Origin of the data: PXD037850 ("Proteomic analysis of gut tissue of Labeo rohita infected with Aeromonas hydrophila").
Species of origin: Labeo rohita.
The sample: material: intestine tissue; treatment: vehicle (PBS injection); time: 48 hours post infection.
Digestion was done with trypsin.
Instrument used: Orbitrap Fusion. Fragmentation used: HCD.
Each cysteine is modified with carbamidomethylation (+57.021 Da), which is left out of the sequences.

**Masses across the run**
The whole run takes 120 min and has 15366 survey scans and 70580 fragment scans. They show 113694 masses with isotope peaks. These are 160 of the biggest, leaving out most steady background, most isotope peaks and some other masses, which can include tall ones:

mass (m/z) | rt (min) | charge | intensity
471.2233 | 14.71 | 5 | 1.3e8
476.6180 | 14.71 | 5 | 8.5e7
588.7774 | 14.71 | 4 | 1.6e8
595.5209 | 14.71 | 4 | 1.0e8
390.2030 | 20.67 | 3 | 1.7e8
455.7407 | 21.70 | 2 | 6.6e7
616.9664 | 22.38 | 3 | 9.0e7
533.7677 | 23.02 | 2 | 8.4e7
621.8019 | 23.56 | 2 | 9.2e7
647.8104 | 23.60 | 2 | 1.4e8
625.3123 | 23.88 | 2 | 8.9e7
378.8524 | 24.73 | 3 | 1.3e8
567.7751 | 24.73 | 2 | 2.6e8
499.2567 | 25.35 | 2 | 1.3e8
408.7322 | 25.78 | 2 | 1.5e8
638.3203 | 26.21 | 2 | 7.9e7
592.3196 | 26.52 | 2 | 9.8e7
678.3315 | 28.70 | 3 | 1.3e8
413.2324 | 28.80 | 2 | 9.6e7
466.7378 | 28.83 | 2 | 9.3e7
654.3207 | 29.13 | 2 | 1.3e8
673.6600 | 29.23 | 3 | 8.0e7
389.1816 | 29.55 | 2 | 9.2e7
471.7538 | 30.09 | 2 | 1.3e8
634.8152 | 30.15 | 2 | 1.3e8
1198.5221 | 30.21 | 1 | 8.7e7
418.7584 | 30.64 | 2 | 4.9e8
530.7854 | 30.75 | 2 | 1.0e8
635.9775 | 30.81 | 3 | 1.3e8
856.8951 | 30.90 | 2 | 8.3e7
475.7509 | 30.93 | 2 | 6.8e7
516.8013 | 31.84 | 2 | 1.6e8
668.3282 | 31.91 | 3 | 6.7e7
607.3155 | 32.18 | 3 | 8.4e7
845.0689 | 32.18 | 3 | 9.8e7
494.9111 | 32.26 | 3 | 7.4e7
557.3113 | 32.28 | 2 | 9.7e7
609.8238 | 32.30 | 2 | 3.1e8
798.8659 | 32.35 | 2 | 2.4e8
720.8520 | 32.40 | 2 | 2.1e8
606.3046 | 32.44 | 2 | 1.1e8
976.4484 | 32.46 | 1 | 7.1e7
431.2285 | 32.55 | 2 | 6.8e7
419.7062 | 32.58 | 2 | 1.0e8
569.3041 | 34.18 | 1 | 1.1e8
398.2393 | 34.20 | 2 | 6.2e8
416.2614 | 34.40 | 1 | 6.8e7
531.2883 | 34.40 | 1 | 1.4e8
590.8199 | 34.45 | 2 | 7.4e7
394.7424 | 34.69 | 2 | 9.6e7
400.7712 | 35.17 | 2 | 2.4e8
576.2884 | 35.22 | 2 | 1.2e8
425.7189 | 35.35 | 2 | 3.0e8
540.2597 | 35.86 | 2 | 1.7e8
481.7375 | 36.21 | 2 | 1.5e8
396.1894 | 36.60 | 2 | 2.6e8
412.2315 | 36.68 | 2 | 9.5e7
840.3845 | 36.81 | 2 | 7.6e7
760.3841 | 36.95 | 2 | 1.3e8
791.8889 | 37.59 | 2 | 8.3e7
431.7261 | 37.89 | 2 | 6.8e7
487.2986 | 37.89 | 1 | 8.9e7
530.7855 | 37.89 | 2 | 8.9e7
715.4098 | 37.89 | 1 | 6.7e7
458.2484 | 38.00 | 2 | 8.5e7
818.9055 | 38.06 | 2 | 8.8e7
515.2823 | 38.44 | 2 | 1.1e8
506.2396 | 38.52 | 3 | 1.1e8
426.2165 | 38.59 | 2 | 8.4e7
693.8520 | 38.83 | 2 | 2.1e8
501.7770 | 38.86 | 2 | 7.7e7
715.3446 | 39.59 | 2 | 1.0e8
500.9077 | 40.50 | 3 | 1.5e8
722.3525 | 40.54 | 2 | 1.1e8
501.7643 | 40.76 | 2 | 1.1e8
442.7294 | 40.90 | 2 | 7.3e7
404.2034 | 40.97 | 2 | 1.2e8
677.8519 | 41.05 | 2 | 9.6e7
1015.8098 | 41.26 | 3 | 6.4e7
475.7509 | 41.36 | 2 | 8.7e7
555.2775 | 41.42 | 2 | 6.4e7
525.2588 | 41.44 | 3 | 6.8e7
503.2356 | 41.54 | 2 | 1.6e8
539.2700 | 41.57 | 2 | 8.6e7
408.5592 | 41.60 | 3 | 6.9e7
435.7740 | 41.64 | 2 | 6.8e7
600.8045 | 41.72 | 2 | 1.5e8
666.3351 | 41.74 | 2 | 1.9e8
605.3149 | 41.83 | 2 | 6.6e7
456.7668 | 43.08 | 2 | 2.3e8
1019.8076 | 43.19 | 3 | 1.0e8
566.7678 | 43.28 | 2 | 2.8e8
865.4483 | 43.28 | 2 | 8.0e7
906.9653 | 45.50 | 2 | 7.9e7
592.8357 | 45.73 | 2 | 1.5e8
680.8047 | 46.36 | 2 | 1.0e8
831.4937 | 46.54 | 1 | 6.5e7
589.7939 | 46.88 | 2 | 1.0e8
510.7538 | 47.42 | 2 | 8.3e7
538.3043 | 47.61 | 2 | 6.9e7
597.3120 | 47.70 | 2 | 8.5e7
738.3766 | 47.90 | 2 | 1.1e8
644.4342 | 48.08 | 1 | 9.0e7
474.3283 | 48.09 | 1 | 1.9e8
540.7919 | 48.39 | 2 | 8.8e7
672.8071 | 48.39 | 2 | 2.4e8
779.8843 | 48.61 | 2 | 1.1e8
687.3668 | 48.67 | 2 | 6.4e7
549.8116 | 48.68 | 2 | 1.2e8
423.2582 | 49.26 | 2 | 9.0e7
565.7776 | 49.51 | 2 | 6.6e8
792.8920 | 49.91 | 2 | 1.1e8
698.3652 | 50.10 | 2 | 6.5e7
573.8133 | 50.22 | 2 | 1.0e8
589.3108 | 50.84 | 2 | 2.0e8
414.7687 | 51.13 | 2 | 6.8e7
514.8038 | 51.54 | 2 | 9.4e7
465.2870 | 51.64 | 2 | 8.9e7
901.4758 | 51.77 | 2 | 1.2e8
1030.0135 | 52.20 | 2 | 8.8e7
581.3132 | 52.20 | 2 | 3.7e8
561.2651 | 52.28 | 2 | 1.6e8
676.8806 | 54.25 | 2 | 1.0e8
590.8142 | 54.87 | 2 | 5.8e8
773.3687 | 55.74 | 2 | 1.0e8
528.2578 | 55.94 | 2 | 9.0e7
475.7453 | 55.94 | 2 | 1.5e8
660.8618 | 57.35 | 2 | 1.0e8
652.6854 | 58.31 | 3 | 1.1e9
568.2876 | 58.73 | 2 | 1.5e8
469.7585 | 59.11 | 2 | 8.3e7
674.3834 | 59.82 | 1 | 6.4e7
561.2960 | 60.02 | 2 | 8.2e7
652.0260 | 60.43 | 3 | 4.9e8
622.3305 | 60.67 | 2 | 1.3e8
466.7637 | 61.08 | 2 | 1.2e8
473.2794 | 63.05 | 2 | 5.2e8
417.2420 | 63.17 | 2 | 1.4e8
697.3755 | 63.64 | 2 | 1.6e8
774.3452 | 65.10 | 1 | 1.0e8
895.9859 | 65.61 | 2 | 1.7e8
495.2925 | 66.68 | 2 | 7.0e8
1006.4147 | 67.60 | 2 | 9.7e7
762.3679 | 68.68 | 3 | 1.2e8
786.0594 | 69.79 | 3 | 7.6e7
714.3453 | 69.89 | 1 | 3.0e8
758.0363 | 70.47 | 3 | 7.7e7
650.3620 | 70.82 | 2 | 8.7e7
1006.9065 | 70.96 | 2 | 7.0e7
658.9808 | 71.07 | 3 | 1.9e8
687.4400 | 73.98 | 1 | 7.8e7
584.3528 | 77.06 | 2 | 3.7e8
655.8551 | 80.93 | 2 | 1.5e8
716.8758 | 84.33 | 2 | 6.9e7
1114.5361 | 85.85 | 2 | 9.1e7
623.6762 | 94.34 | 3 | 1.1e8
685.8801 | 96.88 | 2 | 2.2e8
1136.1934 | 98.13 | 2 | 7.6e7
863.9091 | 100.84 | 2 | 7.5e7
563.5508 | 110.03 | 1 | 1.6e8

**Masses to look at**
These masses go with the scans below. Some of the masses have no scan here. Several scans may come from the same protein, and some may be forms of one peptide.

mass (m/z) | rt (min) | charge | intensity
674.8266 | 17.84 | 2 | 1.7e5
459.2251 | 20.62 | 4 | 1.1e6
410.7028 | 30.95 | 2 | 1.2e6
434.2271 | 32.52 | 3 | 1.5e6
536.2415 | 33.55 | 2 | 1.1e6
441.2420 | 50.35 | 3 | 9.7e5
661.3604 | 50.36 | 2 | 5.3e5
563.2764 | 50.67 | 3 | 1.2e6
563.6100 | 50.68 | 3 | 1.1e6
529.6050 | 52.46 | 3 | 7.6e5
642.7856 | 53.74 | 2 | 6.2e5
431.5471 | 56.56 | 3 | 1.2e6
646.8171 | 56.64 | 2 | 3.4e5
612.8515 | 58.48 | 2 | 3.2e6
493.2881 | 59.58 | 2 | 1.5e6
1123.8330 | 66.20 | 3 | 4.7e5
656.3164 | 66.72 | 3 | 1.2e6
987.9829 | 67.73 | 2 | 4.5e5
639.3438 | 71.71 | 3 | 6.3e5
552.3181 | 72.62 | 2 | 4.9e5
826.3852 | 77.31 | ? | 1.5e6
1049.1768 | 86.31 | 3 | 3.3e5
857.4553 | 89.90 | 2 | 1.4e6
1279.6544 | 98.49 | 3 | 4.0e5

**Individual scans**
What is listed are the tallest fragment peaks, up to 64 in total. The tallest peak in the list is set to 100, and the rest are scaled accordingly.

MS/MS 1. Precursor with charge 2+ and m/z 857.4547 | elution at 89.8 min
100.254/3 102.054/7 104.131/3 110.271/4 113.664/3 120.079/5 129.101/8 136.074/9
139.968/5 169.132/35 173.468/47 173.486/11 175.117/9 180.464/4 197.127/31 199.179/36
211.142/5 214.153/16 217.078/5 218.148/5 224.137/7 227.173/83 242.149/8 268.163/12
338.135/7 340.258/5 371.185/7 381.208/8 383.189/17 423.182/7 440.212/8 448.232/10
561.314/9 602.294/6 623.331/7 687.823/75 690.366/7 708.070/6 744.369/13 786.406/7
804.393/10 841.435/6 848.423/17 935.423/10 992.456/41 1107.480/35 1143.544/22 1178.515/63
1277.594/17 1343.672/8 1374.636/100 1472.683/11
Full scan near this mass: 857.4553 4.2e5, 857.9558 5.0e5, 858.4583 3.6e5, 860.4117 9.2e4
Sequence: LLIPVADGMNEICLR
Match confidence: secure
Alternatives: none
Protein: Fermitin family-like protein (ROHU_036487, A0A498N232)
Annotation:
ion	m/z
y12+	1374.636
b2+	227.173
y12++	687.823
y10+	1178.515
y8+	992.456
a2+	199.179
y9+	1107.480
int. PV-CO	169.132
int. PV	197.127
int. PVAD	383.189
y11+	1277.594
y13++	744.369
int. PVA	268.163
y3+	448.232
y7+	935.423
y6+	804.393
y4+	561.314
y1+	175.117
int. PVADG	440.212
immonium E	102.054
y5+	690.366
int. IP	211.142
b3+	340.258

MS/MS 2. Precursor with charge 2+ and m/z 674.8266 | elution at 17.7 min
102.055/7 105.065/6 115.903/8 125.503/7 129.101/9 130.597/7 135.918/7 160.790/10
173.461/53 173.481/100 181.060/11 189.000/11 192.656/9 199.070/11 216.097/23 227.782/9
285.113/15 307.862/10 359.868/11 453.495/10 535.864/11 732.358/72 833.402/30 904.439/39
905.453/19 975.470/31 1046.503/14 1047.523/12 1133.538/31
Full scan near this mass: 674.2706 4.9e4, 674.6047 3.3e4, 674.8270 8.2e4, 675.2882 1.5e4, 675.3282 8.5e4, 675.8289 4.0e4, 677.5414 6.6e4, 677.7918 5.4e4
Sequence: SQSAAATPSSGSAAR
Match confidence: probable
Alternatives: none
Protein: Proteasomal ubiquitin receptor ADRM1 (H4Q32_015937, A0ABQ8LIW2)
Annotation:
ion	m/z
y8+	732.358
y10+	904.439
y11+	975.470
y13+	1133.538
y9+	833.402
b2+	216.097
b3-H2O+	285.113
y12+	1046.503
b2-NH3+	199.070

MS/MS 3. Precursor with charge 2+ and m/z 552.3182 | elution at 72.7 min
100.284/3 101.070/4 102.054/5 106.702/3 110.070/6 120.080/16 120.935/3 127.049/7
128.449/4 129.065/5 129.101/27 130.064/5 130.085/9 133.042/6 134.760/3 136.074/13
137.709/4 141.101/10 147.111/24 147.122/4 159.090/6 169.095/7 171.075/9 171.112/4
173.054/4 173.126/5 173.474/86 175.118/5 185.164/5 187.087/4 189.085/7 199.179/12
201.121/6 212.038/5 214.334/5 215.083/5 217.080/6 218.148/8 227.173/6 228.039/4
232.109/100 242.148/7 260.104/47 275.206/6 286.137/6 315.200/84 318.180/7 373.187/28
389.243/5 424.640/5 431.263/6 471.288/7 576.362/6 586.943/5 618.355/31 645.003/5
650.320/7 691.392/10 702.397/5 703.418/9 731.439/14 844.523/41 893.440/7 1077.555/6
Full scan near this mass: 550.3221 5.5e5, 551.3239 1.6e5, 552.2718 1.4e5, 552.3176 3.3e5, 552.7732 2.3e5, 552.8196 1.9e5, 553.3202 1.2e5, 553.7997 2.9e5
Sequence: CVLIFGVPAK
Match confidence: secure
Alternatives: none
Protein: Delta-aminolevulinic acid dehydratase (H4Q32_002365, A0ABQ8MMZ3)
Annotation:
ion	m/z
a2+	232.109
y3+	315.200
b2+	260.104
y8+	844.523
y6+	618.355
b3+	373.187
y1-H2O+	129.101
y1+	147.111
immonium F	120.080
y7+	731.439
int. LI-CO	199.179
int. PA-CO	141.101
y1-NH3+	130.085
y2+	218.148
y5+	471.288
int. IFG	318.180
int. PA	169.095
int. LI	227.173
int. LIFG	431.263
y2-NH3+	201.121
a1+	133.042

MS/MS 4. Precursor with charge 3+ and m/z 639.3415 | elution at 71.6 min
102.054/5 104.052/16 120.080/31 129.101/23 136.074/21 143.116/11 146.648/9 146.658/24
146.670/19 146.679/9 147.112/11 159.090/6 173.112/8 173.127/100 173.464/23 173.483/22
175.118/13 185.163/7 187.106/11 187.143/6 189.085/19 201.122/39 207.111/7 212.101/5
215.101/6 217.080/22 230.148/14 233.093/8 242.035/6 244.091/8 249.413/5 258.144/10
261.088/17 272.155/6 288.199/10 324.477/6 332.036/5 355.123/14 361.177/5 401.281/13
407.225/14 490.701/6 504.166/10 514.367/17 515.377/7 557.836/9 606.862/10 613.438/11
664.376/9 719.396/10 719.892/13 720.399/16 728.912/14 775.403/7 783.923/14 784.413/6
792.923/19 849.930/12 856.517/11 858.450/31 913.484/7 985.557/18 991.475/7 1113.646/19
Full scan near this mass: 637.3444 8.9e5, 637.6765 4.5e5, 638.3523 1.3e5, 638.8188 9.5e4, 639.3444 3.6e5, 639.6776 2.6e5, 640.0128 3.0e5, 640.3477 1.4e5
Sequence: SLMEQDVKENEVLLLR
Match confidence: secure
Alternatives: none
Protein: Fermitin family-like protein (ROHU_036487, A0A498N232)
Annotation:
ion	m/z
a2+	173.127
b2+	201.122
y14++	858.450
y13++	792.923
y9+	1113.646
y8+	985.557
y4+	514.367
int. ME	261.088
immonium M	104.052
y12-NH3++ 13C	720.399
y13-H2O++	783.923
int. KE-CO	230.148
y12-NH3++	719.892
y1+	175.118
y3+	401.281
y14-NH3++	849.930
y5+	613.438
y7+	856.517
int. DV-CO	187.106
y12-H2O++	719.396
y10++	606.862
y2+	288.199
int. KE	258.144
y11++	664.376
int. QD	244.091
int. ME-CO	233.093
int. DV	215.101
y13-NH3++	784.413
immonium E	102.054

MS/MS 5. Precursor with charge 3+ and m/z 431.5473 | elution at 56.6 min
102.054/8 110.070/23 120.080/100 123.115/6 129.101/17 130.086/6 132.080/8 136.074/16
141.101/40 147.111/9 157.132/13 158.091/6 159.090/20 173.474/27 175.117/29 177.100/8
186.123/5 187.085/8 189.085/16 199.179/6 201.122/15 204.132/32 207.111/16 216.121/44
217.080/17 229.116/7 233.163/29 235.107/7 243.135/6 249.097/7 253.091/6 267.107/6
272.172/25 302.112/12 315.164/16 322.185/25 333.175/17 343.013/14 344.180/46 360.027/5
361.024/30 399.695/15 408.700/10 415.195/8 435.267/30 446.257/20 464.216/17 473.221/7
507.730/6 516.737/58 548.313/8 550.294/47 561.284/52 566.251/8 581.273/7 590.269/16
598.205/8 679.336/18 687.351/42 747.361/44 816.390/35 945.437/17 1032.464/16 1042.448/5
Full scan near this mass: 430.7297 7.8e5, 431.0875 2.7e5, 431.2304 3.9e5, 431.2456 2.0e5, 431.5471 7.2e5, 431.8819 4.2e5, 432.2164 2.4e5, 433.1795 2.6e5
Sequence: IFSEEHDLFR
Match confidence: secure
Alternatives: none
Protein: Long-chain specific acyl-CoA dehydrogenase, mitochondrial (ROHU_022555, A0A498N4S4)
Annotation:
ion	m/z
immonium F	120.080
y8++	516.737
y4+	550.294
y5++	344.180
y5+	687.351
y6+	816.390
y3+	435.267
y1+	175.117
a2+	233.163
y2+	322.185
immonium H	110.070
y7+	945.437
int. SE	217.080
y7-H2O++	464.216
int. SE-CO	189.085
y8+	1032.464
y9++	590.269
int. FS-CO	207.111
y6-H2O++	399.695
int. DL-CO	201.122
y6++	408.700
immonium E	102.054
int. DL	229.116
int. FS	235.107
int. EH-H2O	249.097
y7++	473.221
y8-H2O++	507.730
int. HD	253.091
y1-NH3+	158.091
int. EH	267.107

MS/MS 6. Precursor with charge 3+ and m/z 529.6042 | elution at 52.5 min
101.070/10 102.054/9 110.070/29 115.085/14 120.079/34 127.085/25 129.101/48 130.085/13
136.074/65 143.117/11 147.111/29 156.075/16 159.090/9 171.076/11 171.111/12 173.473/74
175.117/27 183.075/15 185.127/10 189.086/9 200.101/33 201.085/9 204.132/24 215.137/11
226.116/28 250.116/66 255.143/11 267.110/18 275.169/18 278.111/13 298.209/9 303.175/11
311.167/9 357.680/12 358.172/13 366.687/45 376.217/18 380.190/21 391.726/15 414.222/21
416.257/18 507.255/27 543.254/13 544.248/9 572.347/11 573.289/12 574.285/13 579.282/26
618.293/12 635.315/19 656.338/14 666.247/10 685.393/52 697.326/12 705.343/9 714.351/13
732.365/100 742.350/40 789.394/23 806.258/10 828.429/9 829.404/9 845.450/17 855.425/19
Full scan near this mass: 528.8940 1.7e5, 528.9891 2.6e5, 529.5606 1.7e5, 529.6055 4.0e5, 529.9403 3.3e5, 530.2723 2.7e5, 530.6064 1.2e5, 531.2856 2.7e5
Sequence: AQIEHYIPQMTAGK
Match confidence: secure
Alternatives: none
Protein: Long-chain specific acyl-CoA dehydrogenase, mitochondrial (ROHU_022555, A0A498N4S4)
Annotation:
ion	m/z
y7+	732.365
immonium Y	136.074
y1-H2O+	129.101
y7++	366.687
b6+	742.350
b2+	200.101
immonium H	110.070
y1+	147.111
int. PQ	226.116
y5+	507.255
b5+	579.282
y2+	204.132
y8-H2O++	414.222
int. IEH	380.190
b7+	855.425
y6+	635.315
y3+	275.169
y4+	376.217
y8+	845.450
b2-NH3+	183.075
y7-NH3++	358.172
y7-H2O+	714.351
y1-NH3+	130.085
int. IEHY	543.254
y10++	573.289
y7-H2O++	357.680
y6-NH3+	618.293
immonium Q	101.070
y8-NH3+	828.429
immonium E	102.054

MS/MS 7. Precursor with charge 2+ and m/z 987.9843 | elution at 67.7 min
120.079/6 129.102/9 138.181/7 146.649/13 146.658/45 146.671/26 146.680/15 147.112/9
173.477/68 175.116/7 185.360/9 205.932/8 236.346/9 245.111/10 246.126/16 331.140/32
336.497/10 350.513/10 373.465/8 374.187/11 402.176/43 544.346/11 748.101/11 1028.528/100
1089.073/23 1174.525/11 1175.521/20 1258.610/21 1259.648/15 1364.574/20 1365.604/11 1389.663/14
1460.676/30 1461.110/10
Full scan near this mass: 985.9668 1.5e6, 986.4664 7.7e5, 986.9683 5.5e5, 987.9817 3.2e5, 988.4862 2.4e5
Sequence: CIGAIAMTEPGAGSDLQGVK
Match confidence: probable
Alternatives: none
Protein: Long-chain specific acyl-CoA dehydrogenase, mitochondrial (ROHU_022555, A0A498N4S4)
Annotation:
ion	m/z
y11+	1028.528
b4+	402.176
b3+	331.140
y15+	1460.676
y13+	1258.610
a2+	246.126
y14+	1389.663
y5+	544.346
y1+	147.112
y1-H2O+	129.102

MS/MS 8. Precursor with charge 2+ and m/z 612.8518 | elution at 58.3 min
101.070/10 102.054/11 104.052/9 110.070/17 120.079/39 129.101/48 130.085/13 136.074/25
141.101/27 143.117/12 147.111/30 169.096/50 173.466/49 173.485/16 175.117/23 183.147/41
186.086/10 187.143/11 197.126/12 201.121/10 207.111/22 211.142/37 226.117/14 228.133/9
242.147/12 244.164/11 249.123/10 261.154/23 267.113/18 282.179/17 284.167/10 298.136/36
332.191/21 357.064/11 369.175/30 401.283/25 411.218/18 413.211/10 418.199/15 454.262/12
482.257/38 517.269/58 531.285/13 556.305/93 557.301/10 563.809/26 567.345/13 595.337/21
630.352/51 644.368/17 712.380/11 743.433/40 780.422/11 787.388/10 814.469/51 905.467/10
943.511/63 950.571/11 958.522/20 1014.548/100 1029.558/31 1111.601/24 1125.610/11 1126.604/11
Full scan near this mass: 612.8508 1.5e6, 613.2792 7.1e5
Sequence: LPAEALLGQANK
Match confidence: secure
Alternatives: none
Protein: Long-chain specific acyl-CoA dehydrogenase, mitochondrial (ROHU_022555, A0A498N4S4)
Annotation:
ion	m/z
y10+	1014.548
y11++	556.305
y9+	943.511
y5+	517.269
y8+	814.469
y6+	630.352
int. PA	169.096
y1-H2O+	129.101
a2+	183.147
y7+	743.433
b5+	482.257
b2+	211.142
int. PAE	298.136
y1+	147.111
int. PAEA	369.175
int. PA-CO	141.101
y11+	1111.601
y2+	261.154
b6+	595.337
y3+	332.191
b4+	411.218
b3+	282.179
y1-NH3+	130.085
a6+	567.345
a5+	454.262
immonium E	102.054
immonium Q	101.070
int. GQ	186.086

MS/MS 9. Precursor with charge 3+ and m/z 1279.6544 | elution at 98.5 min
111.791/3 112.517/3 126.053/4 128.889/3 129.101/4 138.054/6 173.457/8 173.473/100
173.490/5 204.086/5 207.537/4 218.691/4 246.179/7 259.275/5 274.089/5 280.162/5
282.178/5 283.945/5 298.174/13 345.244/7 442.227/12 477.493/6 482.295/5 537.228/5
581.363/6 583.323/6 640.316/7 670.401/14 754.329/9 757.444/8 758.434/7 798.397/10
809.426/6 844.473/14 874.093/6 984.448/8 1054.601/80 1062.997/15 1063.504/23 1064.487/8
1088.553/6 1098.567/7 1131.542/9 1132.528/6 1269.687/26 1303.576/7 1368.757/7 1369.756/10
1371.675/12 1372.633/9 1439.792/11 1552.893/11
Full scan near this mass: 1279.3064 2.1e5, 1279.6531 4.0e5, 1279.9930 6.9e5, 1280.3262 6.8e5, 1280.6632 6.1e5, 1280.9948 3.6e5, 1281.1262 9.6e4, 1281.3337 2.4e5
Sequence: GSPLSPTSAWFGDSPLSEGNPSILAVSQPISSPDIVVK
Match confidence: probable
Alternatives: none
Protein: Fermitin family-like protein (ROHU_036487, A0A498N232)
Annotation:
ion	m/z
y10+	1054.601
y12+	1269.687
y8+	844.473
y6+	670.401
int. SPL	298.174
b5+	442.227
y15+	1552.893
y14+	1439.792
b9+	798.397
y13+ 13C	1369.756
b14-H2O+	1372.633
b11+	1131.542
y7+	757.444
y2+	246.179
y13+	1368.757
y3+	345.244
b13+	1303.576
b7+	640.316
int. PSILAV	581.363
y11-NH3++	583.323
int. PSILA	482.295
int. SPL-H2O	280.162
y1-H2O+	129.101

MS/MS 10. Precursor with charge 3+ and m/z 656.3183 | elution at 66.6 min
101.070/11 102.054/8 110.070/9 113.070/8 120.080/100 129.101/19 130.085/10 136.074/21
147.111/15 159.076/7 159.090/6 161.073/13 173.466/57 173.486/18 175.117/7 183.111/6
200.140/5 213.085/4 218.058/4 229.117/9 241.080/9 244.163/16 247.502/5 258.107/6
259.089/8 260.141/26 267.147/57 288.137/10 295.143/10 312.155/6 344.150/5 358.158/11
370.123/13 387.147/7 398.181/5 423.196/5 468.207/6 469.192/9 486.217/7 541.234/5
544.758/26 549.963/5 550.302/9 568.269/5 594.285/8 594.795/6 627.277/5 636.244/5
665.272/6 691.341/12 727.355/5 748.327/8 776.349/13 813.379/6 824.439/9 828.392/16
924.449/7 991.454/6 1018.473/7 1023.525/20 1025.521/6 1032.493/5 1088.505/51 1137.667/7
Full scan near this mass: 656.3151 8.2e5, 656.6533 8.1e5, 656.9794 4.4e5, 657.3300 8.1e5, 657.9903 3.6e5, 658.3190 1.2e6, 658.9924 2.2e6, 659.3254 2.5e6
Sequence: FFQEEVVPYHTQWEK
Match confidence: secure
Alternatives: none
Protein: Long-chain specific acyl-CoA dehydrogenase, mitochondrial (ROHU_022555, A0A498N4S4)
Annotation:
ion	m/z
immonium F	120.080
a2+	267.147
y8+	1088.505
y8++	544.758
immonium Y	136.074
y1-H2O+	129.101
y6+	828.392
y1+	147.111
y5+	691.341
immonium Q	101.070
int. EEV	358.158
y1-NH3+	130.085
b2+	295.143
int. EE-H2O	241.080
int. EV	229.117
immonium H	110.070
int. EE	259.089
immonium E	102.054
y9++	594.285
int. QEE	387.147
int. QEEV	486.217
y7+	991.454
immonium W	159.090
int. QE	258.107
int. PYH	398.181
b3+	423.196

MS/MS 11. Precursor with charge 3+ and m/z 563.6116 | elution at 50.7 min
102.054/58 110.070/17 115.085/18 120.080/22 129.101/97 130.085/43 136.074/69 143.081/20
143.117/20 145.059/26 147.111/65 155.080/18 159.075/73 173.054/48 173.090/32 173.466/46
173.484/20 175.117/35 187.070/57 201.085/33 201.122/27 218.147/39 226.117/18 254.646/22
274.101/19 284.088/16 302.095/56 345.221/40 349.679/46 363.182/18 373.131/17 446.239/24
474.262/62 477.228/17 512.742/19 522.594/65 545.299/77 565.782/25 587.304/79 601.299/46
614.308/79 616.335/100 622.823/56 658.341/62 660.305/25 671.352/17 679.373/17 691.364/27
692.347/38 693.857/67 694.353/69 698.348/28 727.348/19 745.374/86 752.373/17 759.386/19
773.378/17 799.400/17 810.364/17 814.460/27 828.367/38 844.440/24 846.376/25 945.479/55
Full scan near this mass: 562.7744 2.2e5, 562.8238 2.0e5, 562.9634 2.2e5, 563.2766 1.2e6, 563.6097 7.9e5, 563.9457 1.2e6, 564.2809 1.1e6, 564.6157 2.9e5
Sequence: DGEAAAPFRPETPMAK isolated at M+1
Match confidence: secure
Alternatives: none
Protein: Long-chain specific acyl-CoA dehydrogenase, mitochondrial (ROHU_022555, A0A498N4S4)
Annotation:
ion	m/z
y1-H2O+	129.101
y11-NH3++	614.308
y10++	587.304
y13++ 13C	694.353
y13++	693.857
y1+	147.111
y12++	658.341
immonium E	102.054
y11++	622.823
b3+	302.095
b2+	173.054
y1-NH3+	130.085
y2+	218.147
y2-NH3+	201.122
a2+	145.059
y4+	446.239
immonium F	120.080
a3+	274.101
y7+	773.378
b4+	373.131
b3-H2O+	284.088

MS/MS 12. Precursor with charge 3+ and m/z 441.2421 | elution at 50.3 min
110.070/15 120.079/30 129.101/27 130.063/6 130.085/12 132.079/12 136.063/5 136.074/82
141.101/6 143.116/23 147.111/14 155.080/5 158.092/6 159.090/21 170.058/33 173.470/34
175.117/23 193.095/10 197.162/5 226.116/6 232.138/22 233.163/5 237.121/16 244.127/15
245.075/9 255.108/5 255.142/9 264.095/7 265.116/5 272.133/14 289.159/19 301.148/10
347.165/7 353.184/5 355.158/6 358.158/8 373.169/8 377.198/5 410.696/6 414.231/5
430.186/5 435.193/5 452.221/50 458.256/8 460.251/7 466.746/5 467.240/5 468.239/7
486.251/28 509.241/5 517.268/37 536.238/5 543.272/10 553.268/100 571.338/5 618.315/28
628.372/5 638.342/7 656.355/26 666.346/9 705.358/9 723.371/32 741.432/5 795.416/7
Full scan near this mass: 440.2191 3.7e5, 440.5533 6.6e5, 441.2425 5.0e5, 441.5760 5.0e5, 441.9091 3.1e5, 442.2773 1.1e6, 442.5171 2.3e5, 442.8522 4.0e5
Sequence: KDELIGITYNR
Match confidence: secure
Alternatives: none
Protein: Fermitin family-like protein (ROHU_036487, A0A498N232)
Annotation:
ion	m/z
y4+	553.268
immonium Y	136.074
y3+	452.221
y6+	723.371
b4+	486.251
b6+	656.355
y1+	175.117
y2+	289.159
int. TY-CO	237.121
b2+	244.127
y2-NH3+	272.133
y5+	666.346
int. DE	245.075
y6-H2O+	705.358
b3+	373.169
int. DEL	358.158
a4+	458.256
b4-H2O+	468.239
b6-H2O+	638.342
y1-NH3+	158.092
b2-H2O+	226.116
b3-H2O+	355.158
y3-NH3+	435.193
int. TY	265.116
y4-NH3+	536.238
y6-H2O++	353.184

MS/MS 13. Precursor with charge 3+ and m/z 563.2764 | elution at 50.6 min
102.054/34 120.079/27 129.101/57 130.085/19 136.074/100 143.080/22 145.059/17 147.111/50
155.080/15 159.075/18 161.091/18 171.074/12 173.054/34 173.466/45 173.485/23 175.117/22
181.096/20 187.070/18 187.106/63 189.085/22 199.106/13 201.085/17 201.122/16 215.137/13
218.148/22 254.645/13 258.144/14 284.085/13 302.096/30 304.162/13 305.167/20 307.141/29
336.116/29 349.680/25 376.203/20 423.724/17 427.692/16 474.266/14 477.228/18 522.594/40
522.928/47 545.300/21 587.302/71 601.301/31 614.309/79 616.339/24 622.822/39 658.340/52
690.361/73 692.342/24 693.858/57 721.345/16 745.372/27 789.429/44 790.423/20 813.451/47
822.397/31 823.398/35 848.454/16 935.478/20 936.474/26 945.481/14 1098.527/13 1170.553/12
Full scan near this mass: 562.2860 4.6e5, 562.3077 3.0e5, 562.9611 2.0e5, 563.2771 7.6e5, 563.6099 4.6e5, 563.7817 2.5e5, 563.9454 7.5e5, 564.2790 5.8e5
Sequence: DGEAAAPFRPETPMAK
Match confidence: probable
Alternatives: none
Protein: Long-chain specific acyl-CoA dehydrogenase, mitochondrial (ROHU_022555, A0A498N4S4)
Annotation:
ion	m/z
y11-NH3++	614.309
y10++	587.302
y13++	693.858
y1-H2O+	129.101
y12++	658.340
y1+	147.111
y11++	622.822
immonium E	102.054
b2+	173.054
b3+	302.096
immonium F	120.079
y2+	218.148
y1-NH3+	130.085
a2+	145.059
y2-NH3+	201.122
b3-H2O+	284.085

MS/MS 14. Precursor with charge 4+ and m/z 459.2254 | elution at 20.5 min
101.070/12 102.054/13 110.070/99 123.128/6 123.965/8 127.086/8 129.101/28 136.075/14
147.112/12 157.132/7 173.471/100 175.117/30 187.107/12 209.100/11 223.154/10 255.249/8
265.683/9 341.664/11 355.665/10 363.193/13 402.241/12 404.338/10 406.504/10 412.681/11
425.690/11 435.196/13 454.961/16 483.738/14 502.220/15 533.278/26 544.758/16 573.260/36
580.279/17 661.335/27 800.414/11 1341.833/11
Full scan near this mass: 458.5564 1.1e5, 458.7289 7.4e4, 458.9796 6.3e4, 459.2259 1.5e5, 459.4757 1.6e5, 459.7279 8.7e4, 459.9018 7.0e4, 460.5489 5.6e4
Sequence: SREEAHGTPAHQMNLR
Match confidence: probable
Alternatives: none
Protein: Fermitin family-like protein (ROHU_036487, A0A498N232)
Annotation:
ion	m/z
immonium H	110.070
b5+	573.260
y1+	175.117
y5+	661.335
y4+	533.278
prec-NH3++++	454.961
b4+	502.220
y8++	483.738
immonium E	102.054
immonium Q	101.070
y3+	402.241
b8-H2O++	425.690
int. AH	209.100
b6++	355.665

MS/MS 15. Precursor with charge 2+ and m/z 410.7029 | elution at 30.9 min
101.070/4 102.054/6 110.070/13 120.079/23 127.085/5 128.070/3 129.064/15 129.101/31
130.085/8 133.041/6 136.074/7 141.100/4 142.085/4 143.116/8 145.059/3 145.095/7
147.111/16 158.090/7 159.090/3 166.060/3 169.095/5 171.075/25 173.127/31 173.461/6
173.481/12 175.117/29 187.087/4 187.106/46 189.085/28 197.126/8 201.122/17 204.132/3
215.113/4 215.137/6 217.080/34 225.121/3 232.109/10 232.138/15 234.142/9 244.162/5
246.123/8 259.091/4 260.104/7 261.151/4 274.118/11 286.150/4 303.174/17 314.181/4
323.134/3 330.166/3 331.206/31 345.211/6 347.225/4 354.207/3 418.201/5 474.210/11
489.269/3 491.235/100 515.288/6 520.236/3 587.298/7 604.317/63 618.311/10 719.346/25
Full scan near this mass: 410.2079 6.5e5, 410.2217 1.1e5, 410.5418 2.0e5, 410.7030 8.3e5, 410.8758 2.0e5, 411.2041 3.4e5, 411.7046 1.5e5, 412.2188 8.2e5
Sequence: TDICVGR
Match confidence: secure
Alternatives: none
Protein: Long-chain specific acyl-CoA dehydrogenase, mitochondrial (ROHU_022555, A0A498N4S4)
Annotation:
ion	m/z
y4+	491.235
y5+	604.317
b2+	217.080
y3+	331.206
y1+	175.117
a2+	189.085
y6+	719.346
y2+	232.138
int. IC	274.118
y4-NH3+	474.210
int. CV-CO	232.109
y4++	246.123
y1-NH3+	158.090
int. CV	260.104
immonium C(cam)	133.041
y3-NH3+	314.181
y2-NH3+	215.113
b3+	330.166

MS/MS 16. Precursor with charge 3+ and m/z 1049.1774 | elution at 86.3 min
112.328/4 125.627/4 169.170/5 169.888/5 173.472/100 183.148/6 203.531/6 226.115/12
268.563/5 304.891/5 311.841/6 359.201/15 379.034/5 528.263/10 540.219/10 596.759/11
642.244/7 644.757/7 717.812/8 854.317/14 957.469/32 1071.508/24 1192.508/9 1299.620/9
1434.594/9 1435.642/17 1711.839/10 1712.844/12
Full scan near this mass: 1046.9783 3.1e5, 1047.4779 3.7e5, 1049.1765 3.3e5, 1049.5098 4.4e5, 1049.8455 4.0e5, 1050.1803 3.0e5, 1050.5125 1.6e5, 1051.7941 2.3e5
Sequence: MQHMNPDPQIIEPITTDINPECLVSPR
Match confidence: probable
Alternatives: none
Protein: Fermitin family-like protein (ROHU_036487, A0A498N232)
Annotation:
ion	m/z
y8+	957.469
y9+	1071.508
y3+	359.201
b7+	854.317
y15+ 13C	1712.844
b10++	596.759
b9++	540.219
int. PITTD	528.263
y15+	1711.839
b10+	1192.508
y11+	1299.620
b12++	717.812
b5+	642.244

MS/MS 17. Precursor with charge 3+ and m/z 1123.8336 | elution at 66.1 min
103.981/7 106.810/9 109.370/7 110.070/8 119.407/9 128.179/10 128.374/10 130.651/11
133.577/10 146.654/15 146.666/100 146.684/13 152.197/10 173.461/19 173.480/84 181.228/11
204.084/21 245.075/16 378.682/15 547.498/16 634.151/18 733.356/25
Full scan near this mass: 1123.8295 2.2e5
Sequence: none found

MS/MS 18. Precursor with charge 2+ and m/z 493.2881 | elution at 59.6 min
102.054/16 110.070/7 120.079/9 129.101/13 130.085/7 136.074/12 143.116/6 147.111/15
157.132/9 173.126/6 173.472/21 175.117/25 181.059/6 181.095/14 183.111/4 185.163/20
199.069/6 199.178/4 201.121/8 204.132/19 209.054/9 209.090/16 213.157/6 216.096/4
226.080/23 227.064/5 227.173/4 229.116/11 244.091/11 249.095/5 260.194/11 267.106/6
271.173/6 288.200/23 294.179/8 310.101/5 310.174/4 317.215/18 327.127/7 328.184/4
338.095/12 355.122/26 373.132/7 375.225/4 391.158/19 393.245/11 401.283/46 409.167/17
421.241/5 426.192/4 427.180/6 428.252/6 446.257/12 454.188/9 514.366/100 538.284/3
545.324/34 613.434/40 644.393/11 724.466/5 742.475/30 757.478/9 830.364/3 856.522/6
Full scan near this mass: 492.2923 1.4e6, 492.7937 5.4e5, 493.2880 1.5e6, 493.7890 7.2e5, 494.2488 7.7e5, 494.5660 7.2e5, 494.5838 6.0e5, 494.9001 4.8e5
Relative to scan 4, the neutral mass is about 930.44 Da lighter. The peaks in common include that scan's y1+, y2+, y3+, y4+, y5+ and y7+.
Sequence: ENEVLLLR
Match confidence: secure
Alternatives: none
Protein: Fermitin family-like protein (ROHU_036487, A0A498N232)
Annotation:
ion	m/z
y4+	514.366
y3+	401.283
y5+	613.434
y6+	742.475
b3-H2O+	355.122
y1+	175.117
b2-H2O+	226.080
y2+	288.200
int. VL-CO	185.163
a1+	102.054
b2+	244.091
int. EV	229.116
b4-H2O+	454.188
int. EV-CO	201.121
b3+	373.132
y2-NH3+	271.173
int. VL	213.157
y7+	856.522
b2-NH3+	227.064
y6-H2O+	724.466
a2+	216.096
int. LL	227.173
int. LL-CO	199.178

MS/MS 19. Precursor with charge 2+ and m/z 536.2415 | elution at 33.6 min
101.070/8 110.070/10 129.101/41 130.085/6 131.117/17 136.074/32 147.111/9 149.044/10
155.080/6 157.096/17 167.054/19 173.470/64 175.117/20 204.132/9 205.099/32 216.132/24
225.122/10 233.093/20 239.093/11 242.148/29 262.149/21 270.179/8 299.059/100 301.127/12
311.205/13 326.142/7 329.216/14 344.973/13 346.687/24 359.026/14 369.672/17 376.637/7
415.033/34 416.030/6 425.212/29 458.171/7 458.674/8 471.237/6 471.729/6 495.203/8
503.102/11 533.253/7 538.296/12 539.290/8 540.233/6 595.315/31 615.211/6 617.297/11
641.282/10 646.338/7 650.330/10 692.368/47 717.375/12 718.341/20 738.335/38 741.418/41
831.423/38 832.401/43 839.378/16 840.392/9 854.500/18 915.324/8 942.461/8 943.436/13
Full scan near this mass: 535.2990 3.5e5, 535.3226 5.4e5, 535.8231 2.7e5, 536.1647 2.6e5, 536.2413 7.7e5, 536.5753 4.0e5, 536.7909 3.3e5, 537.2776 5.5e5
Sequence: TMTPTYDSR
Match confidence: secure
Alternatives: none
Protein: Fermitin family-like protein (ROHU_036487, A0A498N232)
Annotation:
ion	m/z
y6+	738.335
a2+	205.099
immonium Y	136.074
y2+	262.149
y1+	175.117
b2+	233.093
y6++	369.672
y7+	839.378
y5+	641.282
y4+	540.233

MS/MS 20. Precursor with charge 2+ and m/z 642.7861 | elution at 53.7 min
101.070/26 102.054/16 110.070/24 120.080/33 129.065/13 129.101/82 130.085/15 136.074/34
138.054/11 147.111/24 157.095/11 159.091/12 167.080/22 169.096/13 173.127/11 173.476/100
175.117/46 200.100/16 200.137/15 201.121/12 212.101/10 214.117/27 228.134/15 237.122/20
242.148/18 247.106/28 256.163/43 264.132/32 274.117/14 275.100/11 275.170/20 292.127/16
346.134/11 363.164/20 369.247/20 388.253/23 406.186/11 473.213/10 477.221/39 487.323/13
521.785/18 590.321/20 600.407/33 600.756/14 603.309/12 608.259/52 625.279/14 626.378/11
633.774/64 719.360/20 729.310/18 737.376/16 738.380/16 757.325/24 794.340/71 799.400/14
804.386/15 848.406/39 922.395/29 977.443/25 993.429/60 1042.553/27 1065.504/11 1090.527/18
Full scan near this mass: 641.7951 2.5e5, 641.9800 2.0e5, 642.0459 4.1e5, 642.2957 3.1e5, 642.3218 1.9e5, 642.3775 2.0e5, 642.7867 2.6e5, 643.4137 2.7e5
Sequence: QYAQWMAACR
Match confidence: secure
Alternatives: none
Protein: Fermitin family-like protein (ROHU_036487, A0A498N232)
Annotation:
ion	m/z
y6+	794.340
prec-H2O++	633.774
y8+	993.429
y5+	608.259
y1+	175.117
y4+	477.221
immonium Y	136.074
a2+	264.132
y7+	922.395
a1+	101.070
b3+	363.164
b2+	292.127
b2-H2O+	274.117
immonium W	159.091
y3+	406.186
b3-NH3+	346.134
b2-NH3+	275.100
b4-H2O+	473.213
Probable second peptide in the scan: QMEDDRNSLQEQLEEESEAKR (4+), giving y5+ 590.321, y6+ 719.360, y7+ 848.406, y8+ 977.443, y9+ 1090.527

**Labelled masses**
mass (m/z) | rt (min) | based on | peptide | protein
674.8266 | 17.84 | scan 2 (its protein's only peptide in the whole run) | SQSAAATPSSGSAAR | Proteasomal ubiquitin receptor ADRM1 (A0ABQ8LIW2) (rests on one peptide)
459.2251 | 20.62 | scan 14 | SREEAHGTPAHQMNLR | Fermitin family-like protein (A0A498N232)
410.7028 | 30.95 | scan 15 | TDICVGR | Long-chain specific acyl-CoA dehydrogenase, mitochondrial (A0A498N4S4)
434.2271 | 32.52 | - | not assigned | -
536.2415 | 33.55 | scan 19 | TMTPTYDSR | Fermitin family-like protein (A0A498N232)
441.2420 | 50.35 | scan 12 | KDELIGITYNR | Fermitin family-like protein (A0A498N232)
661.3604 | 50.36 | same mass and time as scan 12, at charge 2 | KDELIGITYNR | Fermitin family-like protein (A0A498N232)
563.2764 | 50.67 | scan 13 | DGEAAAPFRPETPMAK | Long-chain specific acyl-CoA dehydrogenase, mitochondrial (A0A498N4S4)
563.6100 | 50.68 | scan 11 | DGEAAAPFRPETPMAK isolated at M+1 | Long-chain specific acyl-CoA dehydrogenase, mitochondrial (A0A498N4S4)
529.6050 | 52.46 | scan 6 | AQIEHYIPQMTAGK | Long-chain specific acyl-CoA dehydrogenase, mitochondrial (A0A498N4S4)
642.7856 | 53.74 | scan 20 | QYAQWMAACR | Fermitin family-like protein (A0A498N232)
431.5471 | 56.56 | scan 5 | IFSEEHDLFR | Long-chain specific acyl-CoA dehydrogenase, mitochondrial (A0A498N4S4)
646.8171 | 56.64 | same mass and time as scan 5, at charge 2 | IFSEEHDLFR | Long-chain specific acyl-CoA dehydrogenase, mitochondrial (A0A498N4S4)
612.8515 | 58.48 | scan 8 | LPAEALLGQANK | Long-chain specific acyl-CoA dehydrogenase, mitochondrial (A0A498N4S4)
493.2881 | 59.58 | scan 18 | ENEVLLLR | Fermitin family-like protein (A0A498N232)
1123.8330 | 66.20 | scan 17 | not assigned | -
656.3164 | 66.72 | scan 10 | FFQEEVVPYHTQWEK | Long-chain specific acyl-CoA dehydrogenase, mitochondrial (A0A498N4S4)
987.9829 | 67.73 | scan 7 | CIGAIAMTEPGAGSDLQGVK | Long-chain specific acyl-CoA dehydrogenase, mitochondrial (A0A498N4S4)
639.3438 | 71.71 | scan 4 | SLMEQDVKENEVLLLR | Fermitin family-like protein (A0A498N232)
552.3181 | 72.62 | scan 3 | CVLIFGVPAK | Delta-aminolevulinic acid dehydratase (A0ABQ8MMZ3)
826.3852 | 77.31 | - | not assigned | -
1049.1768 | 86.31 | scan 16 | MQHMNPDPQIIEPITTDINPECLVSPR | Fermitin family-like protein (A0A498N232)
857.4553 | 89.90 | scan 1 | LLIPVADGMNEICLR | Fermitin family-like protein (A0A498N232)
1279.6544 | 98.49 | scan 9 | GSPLSPTSAWFGDSPLSEGNPSILAVSQPISSPDIVVK | Fermitin family-like protein (A0A498N232)

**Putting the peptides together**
- Scans 1, 4, 9, 12, 14, 16, 18, 19 and 20: 9 peptides of Fermitin family-like protein (ROHU_036487, A0A498N232). These scans cover residues 186-194, 196-233, 256-271, 407-422, 441-455, 461-470, 496-522 and 579-589 of its 677 residues.
- Scans 5, 6, 7, 8, 10, 11, 13 and 15: 7 peptides of Long-chain specific acyl-CoA dehydrogenase, mitochondrial (ROHU_022555, A0A498N4S4). These scans cover residues 39-54, 64-73, 79-93, 164-197, 280-291 and 351-357 of its 442 residues.